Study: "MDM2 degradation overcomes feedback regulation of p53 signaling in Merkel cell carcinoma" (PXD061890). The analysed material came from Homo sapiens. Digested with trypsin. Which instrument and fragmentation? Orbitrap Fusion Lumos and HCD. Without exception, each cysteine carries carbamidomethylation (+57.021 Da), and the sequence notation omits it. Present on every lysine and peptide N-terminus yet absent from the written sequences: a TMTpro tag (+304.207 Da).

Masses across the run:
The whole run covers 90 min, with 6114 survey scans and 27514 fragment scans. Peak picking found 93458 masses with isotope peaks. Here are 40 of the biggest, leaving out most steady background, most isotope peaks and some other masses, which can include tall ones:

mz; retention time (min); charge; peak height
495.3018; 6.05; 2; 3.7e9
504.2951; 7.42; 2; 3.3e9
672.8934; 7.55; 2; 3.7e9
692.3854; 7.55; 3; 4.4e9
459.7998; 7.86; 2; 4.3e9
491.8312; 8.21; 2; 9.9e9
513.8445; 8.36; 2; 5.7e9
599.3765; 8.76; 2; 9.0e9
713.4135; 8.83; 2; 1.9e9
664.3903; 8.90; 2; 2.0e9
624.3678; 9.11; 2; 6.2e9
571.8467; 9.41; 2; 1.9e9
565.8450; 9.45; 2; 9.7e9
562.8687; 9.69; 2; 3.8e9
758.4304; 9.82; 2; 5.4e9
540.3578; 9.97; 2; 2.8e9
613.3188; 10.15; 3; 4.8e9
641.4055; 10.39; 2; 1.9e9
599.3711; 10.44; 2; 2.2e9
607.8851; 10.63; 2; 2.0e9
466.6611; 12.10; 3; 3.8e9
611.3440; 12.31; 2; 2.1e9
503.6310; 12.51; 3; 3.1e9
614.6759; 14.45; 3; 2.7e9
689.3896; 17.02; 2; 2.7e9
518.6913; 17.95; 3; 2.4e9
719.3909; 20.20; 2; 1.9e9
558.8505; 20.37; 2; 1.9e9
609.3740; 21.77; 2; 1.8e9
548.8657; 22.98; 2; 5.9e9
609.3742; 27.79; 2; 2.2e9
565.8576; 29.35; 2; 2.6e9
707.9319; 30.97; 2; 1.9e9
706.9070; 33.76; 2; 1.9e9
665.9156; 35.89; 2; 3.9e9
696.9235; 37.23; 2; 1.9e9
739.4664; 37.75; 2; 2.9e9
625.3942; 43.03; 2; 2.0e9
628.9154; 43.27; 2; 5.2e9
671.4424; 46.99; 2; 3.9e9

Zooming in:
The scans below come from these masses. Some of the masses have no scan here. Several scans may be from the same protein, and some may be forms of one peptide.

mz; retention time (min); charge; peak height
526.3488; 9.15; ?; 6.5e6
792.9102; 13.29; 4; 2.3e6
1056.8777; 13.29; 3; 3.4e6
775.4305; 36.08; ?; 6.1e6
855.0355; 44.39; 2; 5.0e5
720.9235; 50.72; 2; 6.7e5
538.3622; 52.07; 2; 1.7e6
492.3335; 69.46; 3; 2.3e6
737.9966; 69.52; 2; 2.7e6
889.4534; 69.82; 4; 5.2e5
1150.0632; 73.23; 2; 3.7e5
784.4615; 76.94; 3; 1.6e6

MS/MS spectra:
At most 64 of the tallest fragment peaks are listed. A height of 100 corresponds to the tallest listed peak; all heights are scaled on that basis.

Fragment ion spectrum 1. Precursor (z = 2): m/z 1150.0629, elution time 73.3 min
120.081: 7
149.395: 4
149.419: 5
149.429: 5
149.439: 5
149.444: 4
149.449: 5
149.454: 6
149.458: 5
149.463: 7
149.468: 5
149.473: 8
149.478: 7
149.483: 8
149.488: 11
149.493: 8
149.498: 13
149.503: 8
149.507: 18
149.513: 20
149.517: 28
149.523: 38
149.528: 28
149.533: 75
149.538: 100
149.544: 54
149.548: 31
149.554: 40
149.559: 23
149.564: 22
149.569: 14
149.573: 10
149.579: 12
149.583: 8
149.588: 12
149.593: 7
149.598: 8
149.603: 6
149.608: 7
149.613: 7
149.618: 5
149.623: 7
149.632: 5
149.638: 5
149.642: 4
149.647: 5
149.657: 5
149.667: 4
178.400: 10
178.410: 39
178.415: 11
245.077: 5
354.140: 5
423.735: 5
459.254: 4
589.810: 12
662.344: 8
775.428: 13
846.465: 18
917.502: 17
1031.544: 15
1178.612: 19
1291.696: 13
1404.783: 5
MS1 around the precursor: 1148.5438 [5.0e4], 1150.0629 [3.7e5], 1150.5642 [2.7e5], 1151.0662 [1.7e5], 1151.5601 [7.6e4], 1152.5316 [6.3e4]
Candidate: NENLAANFLLQQNFDED (prob. 90%)
Protein: UV excision repair protein RAD23 homolog B (RAD23B, P54727)
Marked peaks:
120.081: 7 = imm F
149.395: 4 = n/a
149.419: 5 = n/a
149.429: 5 = n/a
149.439: 5 = n/a
149.444: 4 = n/a
149.449: 5 = n/a
149.454: 6 = n/a
149.458: 5 = n/a
149.463: 7 = n/a
149.468: 5 = n/a
149.473: 8 = n/a
149.478: 7 = n/a
149.483: 8 = n/a
149.488: 11 = n/a
149.493: 8 = n/a
149.498: 13 = n/a
149.503: 8 = n/a
149.507: 18 = n/a
149.513: 20 = n/a
149.517: 28 = n/a
149.523: 38 = n/a
149.528: 28 = n/a
149.533: 75 = n/a
149.538: 100 = n/a
149.544: 54 = n/a
149.548: 31 = n/a
149.554: 40 = n/a
149.559: 23 = n/a
149.564: 22 = n/a
149.569: 14 = n/a
149.573: 10 = n/a
149.579: 12 = n/a
149.583: 8 = n/a
149.588: 12 = n/a
149.593: 7 = n/a
149.598: 8 = n/a
149.603: 6 = n/a
149.608: 7 = n/a
149.613: 7 = n/a
149.618: 5 = n/a
149.623: 7 = n/a
149.632: 5 = n/a
149.638: 5 = n/a
149.642: 4 = n/a
149.647: 5 = n/a
149.657: 5 = n/a
149.667: 4 = n/a
178.400: 10 = n/a
178.410: 39 = n/a
178.415: 11 = n/a
245.077: 5 = y2-H2O
354.140: 5 = n/a
423.735: 5 = n/a
459.254: 4 = n/a
589.810: 12 = n/a
662.344: 8 = b3
775.428: 13 = b4
846.465: 18 = b5
917.502: 17 = b6
1031.544: 15 = b7
1178.612: 19 = b8
1291.696: 13 = b9
1404.783: 5 = b10

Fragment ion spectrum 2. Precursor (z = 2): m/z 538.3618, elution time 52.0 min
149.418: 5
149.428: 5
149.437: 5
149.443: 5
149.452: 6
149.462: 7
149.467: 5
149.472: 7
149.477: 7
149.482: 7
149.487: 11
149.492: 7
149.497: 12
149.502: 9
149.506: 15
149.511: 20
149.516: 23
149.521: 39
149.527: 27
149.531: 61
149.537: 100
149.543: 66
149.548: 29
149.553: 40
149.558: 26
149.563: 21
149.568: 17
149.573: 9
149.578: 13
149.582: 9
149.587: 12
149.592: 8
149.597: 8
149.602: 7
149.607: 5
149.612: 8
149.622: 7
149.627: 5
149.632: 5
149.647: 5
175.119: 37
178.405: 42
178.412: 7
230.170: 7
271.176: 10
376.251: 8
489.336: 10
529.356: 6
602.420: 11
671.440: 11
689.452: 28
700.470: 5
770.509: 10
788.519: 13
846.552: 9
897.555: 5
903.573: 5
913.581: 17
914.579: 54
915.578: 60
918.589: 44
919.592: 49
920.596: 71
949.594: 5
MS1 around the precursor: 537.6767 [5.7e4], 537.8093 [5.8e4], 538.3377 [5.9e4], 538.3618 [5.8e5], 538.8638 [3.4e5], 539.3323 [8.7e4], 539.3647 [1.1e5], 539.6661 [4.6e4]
Candidate: ALLSVLR (prob. 85%); alternatively ALLSVIR (prob. 5%)
Protein: WD repeat and FYVE domain-containing protein 3 (WDFY3, Q8IZQ1) (or a close relative)
Marked peaks for the leading candidate:
149.418: 5 = n/a
149.428: 5 = n/a
149.437: 5 = n/a
149.443: 5 = n/a
149.452: 6 = n/a
149.462: 7 = n/a
149.467: 5 = n/a
149.472: 7 = n/a
149.477: 7 = n/a
149.482: 7 = n/a
149.487: 11 = n/a
149.492: 7 = n/a
149.497: 12 = n/a
149.502: 9 = n/a
149.506: 15 = n/a
149.511: 20 = n/a
149.516: 23 = n/a
149.521: 39 = n/a
149.527: 27 = n/a
149.531: 61 = n/a
149.537: 100 = n/a
149.543: 66 = n/a
149.548: 29 = n/a
149.553: 40 = n/a
149.558: 26 = n/a
149.563: 21 = n/a
149.568: 17 = n/a
149.573: 9 = n/a
149.578: 13 = n/a
149.582: 9 = n/a
149.587: 12 = n/a
149.592: 8 = n/a
149.597: 8 = n/a
149.602: 7 = n/a
149.607: 5 = n/a
149.612: 8 = n/a
149.622: 7 = n/a
149.627: 5 = n/a
149.632: 5 = n/a
149.647: 5 = n/a
175.119: 37 = y1
178.405: 42 = n/a
178.412: 7 = n/a
230.170: 7 = n/a
271.176: 10 = y2-NH3
376.251: 8 = b1
489.336: 10 = b2
529.356: 6 = precursor-H2O^2
602.420: 11 = b3
671.440: 11 = b4-H2O
689.452: 28 = b4
700.470: 5 = y6
770.509: 10 = b5-H2O
788.519: 13 = b5
846.552: 9 = n/a
897.555: 5 = n/a
903.573: 5 = n/a
913.581: 17 = n/a
914.579: 54 = n/a
915.578: 60 = n/a
918.589: 44 = n/a
919.592: 49 = n/a
920.596: 71 = n/a
949.594: 5 = n/a

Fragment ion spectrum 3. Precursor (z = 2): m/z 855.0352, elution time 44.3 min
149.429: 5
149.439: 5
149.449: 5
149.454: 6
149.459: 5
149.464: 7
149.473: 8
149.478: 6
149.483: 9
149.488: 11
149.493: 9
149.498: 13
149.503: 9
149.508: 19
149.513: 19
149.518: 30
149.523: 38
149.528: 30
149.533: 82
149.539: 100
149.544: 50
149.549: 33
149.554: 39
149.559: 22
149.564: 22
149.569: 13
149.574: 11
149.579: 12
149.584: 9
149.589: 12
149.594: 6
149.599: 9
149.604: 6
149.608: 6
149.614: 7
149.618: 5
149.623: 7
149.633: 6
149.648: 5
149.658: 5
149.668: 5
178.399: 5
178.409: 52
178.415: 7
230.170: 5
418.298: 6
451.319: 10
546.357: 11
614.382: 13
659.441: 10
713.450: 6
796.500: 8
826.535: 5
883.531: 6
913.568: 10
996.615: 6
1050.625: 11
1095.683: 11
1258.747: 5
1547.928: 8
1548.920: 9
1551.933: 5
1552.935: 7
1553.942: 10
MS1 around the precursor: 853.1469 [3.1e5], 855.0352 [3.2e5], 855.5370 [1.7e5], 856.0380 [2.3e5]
Candidate: LGAIHSLVYK (prob. 90%)
Protein: Oligophrenin-1 (OPHN1, O60890)
Marked peaks:
149.429: 5 = n/a
149.439: 5 = n/a
149.449: 5 = n/a
149.454: 6 = n/a
149.459: 5 = n/a
149.464: 7 = n/a
149.473: 8 = n/a
149.478: 6 = n/a
149.483: 9 = n/a
149.488: 11 = n/a
149.493: 9 = n/a
149.498: 13 = n/a
149.503: 9 = n/a
149.508: 19 = n/a
149.513: 19 = n/a
149.518: 30 = n/a
149.523: 38 = n/a
149.528: 30 = n/a
149.533: 82 = n/a
149.539: 100 = n/a
149.544: 50 = n/a
149.549: 33 = n/a
149.554: 39 = n/a
149.559: 22 = n/a
149.564: 22 = n/a
149.569: 13 = n/a
149.574: 11 = n/a
149.579: 12 = n/a
149.584: 9 = n/a
149.589: 12 = n/a
149.594: 6 = n/a
149.599: 9 = n/a
149.604: 6 = n/a
149.608: 6 = n/a
149.614: 7 = n/a
149.618: 5 = n/a
149.623: 7 = n/a
149.633: 6 = n/a
149.648: 5 = n/a
149.658: 5 = n/a
149.668: 5 = n/a
178.399: 5 = n/a
178.409: 52 = n/a
178.415: 7 = n/a
230.170: 5 = n/a
418.298: 6 = b1
451.319: 10 = y1
546.357: 11 = b3
614.382: 13 = y2
659.441: 10 = b4
713.450: 6 = y3
796.500: 8 = b5
826.535: 5 = y4
883.531: 6 = b6
913.568: 10 = y5
996.615: 6 = b7
1050.625: 11 = y6
1095.683: 11 = b8
1258.747: 5 = b9
1547.928: 8 = n/a
1548.920: 9 = n/a
1551.933: 5 = n/a
1552.935: 7 = n/a
1553.942: 10 = n/a

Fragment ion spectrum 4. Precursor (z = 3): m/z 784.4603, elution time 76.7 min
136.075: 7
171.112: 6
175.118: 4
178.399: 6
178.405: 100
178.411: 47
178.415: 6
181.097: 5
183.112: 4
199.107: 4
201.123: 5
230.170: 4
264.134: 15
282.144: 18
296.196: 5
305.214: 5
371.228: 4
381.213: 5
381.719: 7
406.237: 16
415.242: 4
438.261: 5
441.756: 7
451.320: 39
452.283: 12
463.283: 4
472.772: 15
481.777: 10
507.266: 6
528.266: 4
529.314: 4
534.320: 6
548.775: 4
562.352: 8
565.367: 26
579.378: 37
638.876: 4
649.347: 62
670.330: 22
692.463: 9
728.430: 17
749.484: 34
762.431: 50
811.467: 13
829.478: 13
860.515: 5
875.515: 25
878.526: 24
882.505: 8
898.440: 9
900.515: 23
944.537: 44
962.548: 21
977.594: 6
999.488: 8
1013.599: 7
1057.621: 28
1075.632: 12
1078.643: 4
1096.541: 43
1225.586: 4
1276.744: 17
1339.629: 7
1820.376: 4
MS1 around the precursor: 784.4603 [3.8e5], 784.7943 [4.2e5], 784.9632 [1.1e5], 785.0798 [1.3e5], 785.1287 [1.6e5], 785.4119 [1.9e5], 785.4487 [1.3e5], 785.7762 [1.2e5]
Candidate: SAADLISLPTTVEGLQK (prob. 99%)
Protein: EF-hand calcium-binding domain-containing protein 14 (EFCAB14, O75071)
Marked peaks:
136.075: 7 = n/a
171.112: 6 = internal GL
175.118: 4 = n/a
178.399: 6 = n/a
178.405: 100 = n/a
178.411: 47 = n/a
178.415: 6 = n/a
181.097: 5 = internal PT-H2O
183.112: 4 = internal IS-H2O
199.107: 4 = internal PT
201.123: 5 = internal IS
230.170: 4 = n/a
264.134: 15 = n/a
282.144: 18 = n/a
296.196: 5 = n/a
305.214: 5 = whole tag
371.228: 4 = n/a
381.213: 5 = n/a
381.719: 7 = n/a
406.237: 16 = n/a
415.242: 4 = n/a
438.261: 5 = n/a
441.756: 7 = n/a
451.320: 39 = y1
452.283: 12 = n/a
463.283: 4 = b2
472.772: 15 = n/a
481.777: 10 = n/a
507.266: 6 = n/a
528.266: 4 = internal PTTVE
529.314: 4 = n/a
534.320: 6 = b3
548.775: 4 = n/a
562.352: 8 = y2-NH3
565.367: 26 = n/a
579.378: 37 = y2
638.876: 4 = y9^2
649.347: 62 = b4
670.330: 22 = n/a
692.463: 9 = y3
728.430: 17 = n/a
749.484: 34 = y4
762.431: 50 = b5
811.467: 13 = n/a
829.478: 13 = n/a
860.515: 5 = y5-H2O
875.515: 25 = b6
878.526: 24 = y5
882.505: 8 = n/a
898.440: 9 = n/a
900.515: 23 = n/a
944.537: 44 = b7-H2O
962.548: 21 = b7
977.594: 6 = y6
999.488: 8 = n/a
1013.599: 7 = n/a
1057.621: 28 = b8-H2O
1075.632: 12 = b8
1078.643: 4 = y7
1096.541: 43 = n/a
1225.586: 4 = n/a
1276.744: 17 = y9
1339.629: 7 = n/a
1820.376: 4 = n/a

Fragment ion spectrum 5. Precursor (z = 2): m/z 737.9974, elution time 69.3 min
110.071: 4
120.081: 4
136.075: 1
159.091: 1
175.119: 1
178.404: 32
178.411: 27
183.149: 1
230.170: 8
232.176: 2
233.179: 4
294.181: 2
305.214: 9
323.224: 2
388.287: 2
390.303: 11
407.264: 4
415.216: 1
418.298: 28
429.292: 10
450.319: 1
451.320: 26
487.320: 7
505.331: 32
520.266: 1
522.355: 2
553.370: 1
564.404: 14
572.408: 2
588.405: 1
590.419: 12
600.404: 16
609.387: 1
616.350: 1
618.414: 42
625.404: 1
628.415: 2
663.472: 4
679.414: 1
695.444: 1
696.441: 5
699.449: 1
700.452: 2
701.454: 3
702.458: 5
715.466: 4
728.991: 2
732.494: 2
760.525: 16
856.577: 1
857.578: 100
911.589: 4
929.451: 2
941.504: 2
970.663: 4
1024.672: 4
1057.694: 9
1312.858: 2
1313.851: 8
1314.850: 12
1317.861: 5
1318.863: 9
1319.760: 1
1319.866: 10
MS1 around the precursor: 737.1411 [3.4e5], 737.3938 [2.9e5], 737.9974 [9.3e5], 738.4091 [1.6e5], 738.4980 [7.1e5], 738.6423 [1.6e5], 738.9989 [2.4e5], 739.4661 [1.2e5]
Candidate: ISLPPVLK (prob. 99%)
Protein: General transcription factor IIH subunit 3 (GTF2H3, Q13889)
Marked peaks:
110.071: 4 = n/a
120.081: 4 = n/a
136.075: 1 = n/a
159.091: 1 = n/a
175.119: 1 = n/a
178.404: 32 = n/a
178.411: 27 = n/a
183.149: 1 = n/a
230.170: 8 = n/a
232.176: 2 = n/a
233.179: 4 = n/a
294.181: 2 = internal PPV
305.214: 9 = whole tag
323.224: 2 = n/a
388.287: 2 = n/a
390.303: 11 = a1
407.264: 4 = internal LPPV
415.216: 1 = n/a
418.298: 28 = b1
429.292: 10 = y5^2
450.319: 1 = n/a
451.320: 26 = y1
487.320: 7 = b2-H2O
505.331: 32 = b2
520.266: 1 = n/a
522.355: 2 = n/a
553.370: 1 = n/a
564.404: 14 = y2
572.408: 2 = n/a
588.405: 1 = n/a
590.419: 12 = a3
600.404: 16 = b3-H2O
609.387: 1 = n/a
616.350: 1 = n/a
618.414: 42 = b3
625.404: 1 = n/a
628.415: 2 = n/a
663.472: 4 = y3
679.414: 1 = n/a
695.444: 1 = n/a
696.441: 5 = n/a
699.449: 1 = n/a
700.452: 2 = n/a
701.454: 3 = n/a
702.458: 5 = n/a
715.466: 4 = b4
728.991: 2 = precursor-H2O^2
732.494: 2 = n/a
760.525: 16 = y4
856.577: 1 = n/a
857.578: 100 = y5
911.589: 4 = b6
929.451: 2 = n/a
941.504: 2 = n/a
970.663: 4 = y6
1024.672: 4 = b7
1057.694: 9 = y7
1312.858: 2 = n/a
1313.851: 8 = n/a
1314.850: 12 = n/a
1317.861: 5 = n/a
1318.863: 9 = n/a
1319.760: 1 = n/a
1319.866: 10 = n/a

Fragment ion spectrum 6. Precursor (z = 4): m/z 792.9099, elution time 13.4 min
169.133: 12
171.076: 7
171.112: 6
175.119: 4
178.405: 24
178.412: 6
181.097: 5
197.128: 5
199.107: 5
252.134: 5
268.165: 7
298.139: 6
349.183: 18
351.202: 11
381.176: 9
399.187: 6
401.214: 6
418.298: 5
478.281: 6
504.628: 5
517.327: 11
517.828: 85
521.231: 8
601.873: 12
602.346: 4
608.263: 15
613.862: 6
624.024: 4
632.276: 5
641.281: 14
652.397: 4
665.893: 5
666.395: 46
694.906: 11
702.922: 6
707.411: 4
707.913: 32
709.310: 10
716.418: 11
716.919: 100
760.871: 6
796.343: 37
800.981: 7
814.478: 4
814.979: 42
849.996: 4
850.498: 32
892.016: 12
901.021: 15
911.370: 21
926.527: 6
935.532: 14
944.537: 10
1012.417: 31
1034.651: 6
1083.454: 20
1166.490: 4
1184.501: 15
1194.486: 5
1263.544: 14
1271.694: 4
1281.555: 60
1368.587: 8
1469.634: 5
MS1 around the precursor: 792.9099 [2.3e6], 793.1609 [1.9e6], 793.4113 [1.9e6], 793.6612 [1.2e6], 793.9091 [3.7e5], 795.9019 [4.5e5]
Candidate: PAEKPAETPVATSPTATDSTSGDSSR (prob. 99%)
Protein: UV excision repair protein RAD23 homolog B (RAD23B, P54727)
Marked peaks:
169.133: 12 = internal PV-CO
171.076: 7 = n/a
171.112: 6 = internal VA
175.119: 4 = y1
178.405: 24 = n/a
178.412: 6 = n/a
181.097: 5 = internal TP-H2O
197.128: 5 = internal PV
199.107: 5 = internal TP
252.134: 5 = n/a
268.165: 7 = internal PVA
298.139: 6 = internal PAE
349.183: 18 = y3
351.202: 11 = n/a
381.176: 9 = n/a
399.187: 6 = internal PAET
401.214: 6 = n/a
418.298: 5 = n/a
478.281: 6 = n/a
504.628: 5 = n/a
517.327: 11 = n/a
517.828: 85 = b4^2
521.231: 8 = y5
601.873: 12 = b6^2
602.346: 4 = b3
608.263: 15 = y6
613.862: 6 = n/a
624.024: 4 = n/a
632.276: 5 = y13-H2O^2
641.281: 14 = y13^2
652.397: 4 = n/a
665.893: 5 = n/a
666.395: 46 = b7^2
694.906: 11 = n/a
702.922: 6 = n/a
707.411: 4 = n/a
707.913: 32 = b8-H2O^2
709.310: 10 = y7
716.418: 11 = n/a
716.919: 100 = b8^2
760.871: 6 = n/a
796.343: 37 = y8
800.981: 7 = n/a
814.478: 4 = n/a
814.979: 42 = b10^2
849.996: 4 = n/a
850.498: 32 = b11^2
892.016: 12 = b12-H2O^2
901.021: 15 = b12^2
911.370: 21 = y9
926.527: 6 = n/a
935.532: 14 = b13-H2O^2
944.537: 10 = b13^2
1012.417: 31 = y10
1034.651: 6 = b4
1083.454: 20 = y11
1166.490: 4 = y12-H2O
1184.501: 15 = y12
1194.486: 5 = n/a
1263.544: 14 = y13-H2O
1271.694: 4 = n/a
1281.555: 60 = y13
1368.587: 8 = y14
1469.634: 5 = y15

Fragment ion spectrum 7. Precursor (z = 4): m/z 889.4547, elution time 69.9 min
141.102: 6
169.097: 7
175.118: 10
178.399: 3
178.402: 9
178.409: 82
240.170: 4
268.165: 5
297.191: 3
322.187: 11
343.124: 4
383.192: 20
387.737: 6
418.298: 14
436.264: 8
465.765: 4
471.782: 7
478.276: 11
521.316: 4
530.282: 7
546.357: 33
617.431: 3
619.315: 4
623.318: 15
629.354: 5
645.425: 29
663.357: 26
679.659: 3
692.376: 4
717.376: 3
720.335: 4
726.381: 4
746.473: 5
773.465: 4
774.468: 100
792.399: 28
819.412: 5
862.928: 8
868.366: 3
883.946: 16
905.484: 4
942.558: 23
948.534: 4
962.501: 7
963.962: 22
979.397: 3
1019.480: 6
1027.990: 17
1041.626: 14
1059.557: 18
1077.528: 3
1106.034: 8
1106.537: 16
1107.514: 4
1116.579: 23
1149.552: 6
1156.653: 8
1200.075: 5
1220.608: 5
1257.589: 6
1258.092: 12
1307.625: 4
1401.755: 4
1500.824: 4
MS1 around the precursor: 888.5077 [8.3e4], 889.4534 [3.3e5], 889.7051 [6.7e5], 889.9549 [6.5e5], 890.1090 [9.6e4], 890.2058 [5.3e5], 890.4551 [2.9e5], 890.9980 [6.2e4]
Candidate: LQGGHFDLADRM[Oxidation]FHSVREAWYSASK plus a sodium ion in place of a proton (+21.982 Da), site not determined (prob. 35%); alternatively anything else (prob. 65%)
Protein: WD repeat and FYVE domain-containing protein 3 (WDFY3, Q8IZQ1), if the peptide is right
Marked peaks:
141.102: 6 = n/a
169.097: 7 = n/a
175.118: 10 = n/a
178.399: 3 = n/a
178.402: 9 = n/a
178.409: 82 = n/a
240.170: 4 = n/a
268.165: 5 = n/a
297.191: 3 = n/a
322.187: 11 = n/a
343.124: 4 = n/a
383.192: 20 = n/a
387.737: 6 = n/a
418.298: 14 = b1
436.264: 8 = n/a
465.765: 4 = n/a
471.782: 7 = n/a
478.276: 11 = n/a
521.316: 4 = y2-NH3
530.282: 7 = b7^2
546.357: 33 = b2
617.431: 3 = n/a
619.315: 4 = n/a
623.318: 15 = y8^2
629.354: 5 = n/a
645.425: 29 = n/a
663.357: 26 = n/a
679.659: 3 = n/a
692.376: 4 = y9-H2O^2
717.376: 3 = n/a
720.335: 4 = n/a
726.381: 4 = n/a
746.473: 5 = n/a
773.465: 4 = n/a
774.468: 100 = n/a
792.399: 28 = n/a
819.412: 5 = n/a
862.928: 8 = n/a
868.366: 3 = n/a
883.946: 16 = n/a
905.484: 4 = n/a
942.558: 23 = n/a
948.534: 4 = n/a
962.501: 7 = n/a
963.962: 22 = n/a
979.397: 3 = n/a
1019.480: 6 = b15-NH3^2
1027.990: 17 = b15^2
1041.626: 14 = n/a
1059.557: 18 = b7
1077.528: 3 = b16^2
1106.034: 8 = n/a
1106.537: 16 = n/a
1107.514: 4 = n/a
1116.579: 23 = n/a
1149.552: 6 = n/a
1156.653: 8 = n/a
1200.075: 5 = n/a
1220.608: 5 = n/a
1257.589: 6 = n/a
1258.092: 12 = n/a
1307.625: 4 = n/a
1401.755: 4 = y9
1500.824: 4 = y10

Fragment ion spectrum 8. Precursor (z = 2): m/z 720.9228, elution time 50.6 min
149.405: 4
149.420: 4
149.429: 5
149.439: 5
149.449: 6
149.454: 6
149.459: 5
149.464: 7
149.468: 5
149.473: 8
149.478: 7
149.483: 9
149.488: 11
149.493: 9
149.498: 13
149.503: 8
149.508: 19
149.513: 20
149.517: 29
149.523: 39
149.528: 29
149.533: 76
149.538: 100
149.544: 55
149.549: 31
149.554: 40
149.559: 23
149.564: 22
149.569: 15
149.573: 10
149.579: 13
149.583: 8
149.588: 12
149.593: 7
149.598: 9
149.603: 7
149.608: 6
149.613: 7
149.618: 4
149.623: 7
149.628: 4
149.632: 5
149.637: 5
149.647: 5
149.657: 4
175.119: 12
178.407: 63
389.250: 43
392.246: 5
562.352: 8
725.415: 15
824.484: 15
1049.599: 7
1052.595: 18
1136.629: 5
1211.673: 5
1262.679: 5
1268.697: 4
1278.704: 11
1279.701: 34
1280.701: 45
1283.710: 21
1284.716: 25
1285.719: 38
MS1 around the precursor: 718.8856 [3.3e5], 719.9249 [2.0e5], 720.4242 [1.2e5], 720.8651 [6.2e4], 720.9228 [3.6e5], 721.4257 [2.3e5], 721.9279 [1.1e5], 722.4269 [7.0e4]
Candidate: SGLYVIDLTR (prob. 90%)
Protein: Isoform 5 of SUMO-interacting motif-containing protein 1 (SIMC1, Q8NDZ2-5) (or a close relative)
Marked peaks:
149.405: 4 = n/a
149.420: 4 = n/a
149.429: 5 = n/a
149.439: 5 = n/a
149.449: 6 = n/a
149.454: 6 = n/a
149.459: 5 = n/a
149.464: 7 = n/a
149.468: 5 = n/a
149.473: 8 = n/a
149.478: 7 = n/a
149.483: 9 = n/a
149.488: 11 = n/a
149.493: 9 = n/a
149.498: 13 = n/a
149.503: 8 = n/a
149.508: 19 = n/a
149.513: 20 = n/a
149.517: 29 = n/a
149.523: 39 = n/a
149.528: 29 = n/a
149.533: 76 = n/a
149.538: 100 = n/a
149.544: 55 = n/a
149.549: 31 = n/a
149.554: 40 = n/a
149.559: 23 = n/a
149.564: 22 = n/a
149.569: 15 = n/a
149.573: 10 = n/a
149.579: 13 = n/a
149.583: 8 = n/a
149.588: 12 = n/a
149.593: 7 = n/a
149.598: 9 = n/a
149.603: 7 = n/a
149.608: 6 = n/a
149.613: 7 = n/a
149.618: 4 = n/a
149.623: 7 = n/a
149.628: 4 = n/a
149.632: 5 = n/a
149.637: 5 = n/a
149.647: 5 = n/a
149.657: 4 = n/a
175.119: 12 = y1
178.407: 63 = n/a
389.250: 43 = y3
392.246: 5 = b1
562.352: 8 = b3
725.415: 15 = b4
824.484: 15 = b5
1049.599: 7 = y9
1052.595: 18 = b7
1136.629: 5 = n/a
1211.673: 5 = n/a
1262.679: 5 = n/a
1268.697: 4 = n/a
1278.704: 11 = n/a
1279.701: 34 = n/a
1280.701: 45 = n/a
1283.710: 21 = n/a
1284.716: 25 = n/a
1285.719: 38 = n/a

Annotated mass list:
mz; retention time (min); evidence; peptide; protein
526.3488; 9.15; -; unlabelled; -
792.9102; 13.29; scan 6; PAEKPAETPVATSPTATDSTSGDSSR; RAD23B
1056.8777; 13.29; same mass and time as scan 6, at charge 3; PAEKPAETPVATSPTATDSTSGDSSR; RAD23B
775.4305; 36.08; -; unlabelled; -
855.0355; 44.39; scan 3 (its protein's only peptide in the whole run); LGAIHSLVYK; OPHN1 (rests on one peptide)
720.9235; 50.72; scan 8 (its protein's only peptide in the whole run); SGLYVIDLTR; SIMC1 (or a close relative) (rests on one peptide)
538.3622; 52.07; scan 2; ALLSVLR; WDFY3 (or a close relative)
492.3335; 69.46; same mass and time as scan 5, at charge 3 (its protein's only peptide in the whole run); ISLPPVLK; GTF2H3 (rests on one peptide)
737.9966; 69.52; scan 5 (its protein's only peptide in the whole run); ISLPPVLK; GTF2H3 (rests on one peptide)
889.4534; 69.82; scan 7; LQGGHFDLADRM[Oxidation]FHSVREAWYSASK + a sodium ion in place of a proton (+21.982 Da) (site open) (only a guess); WDFY3, if the peptide is right
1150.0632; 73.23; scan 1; NENLAANFLLQQNFDED; RAD23B
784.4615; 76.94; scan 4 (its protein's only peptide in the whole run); SAADLISLPTTVEGLQK; EFCAB14 (rests on one peptide)

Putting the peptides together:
- Scans 1 and 6: 2 peptides of UV excision repair protein RAD23 homolog B (RAD23B, P54727). These scans cover residues 148-173 and 393-409 of its 409 residues.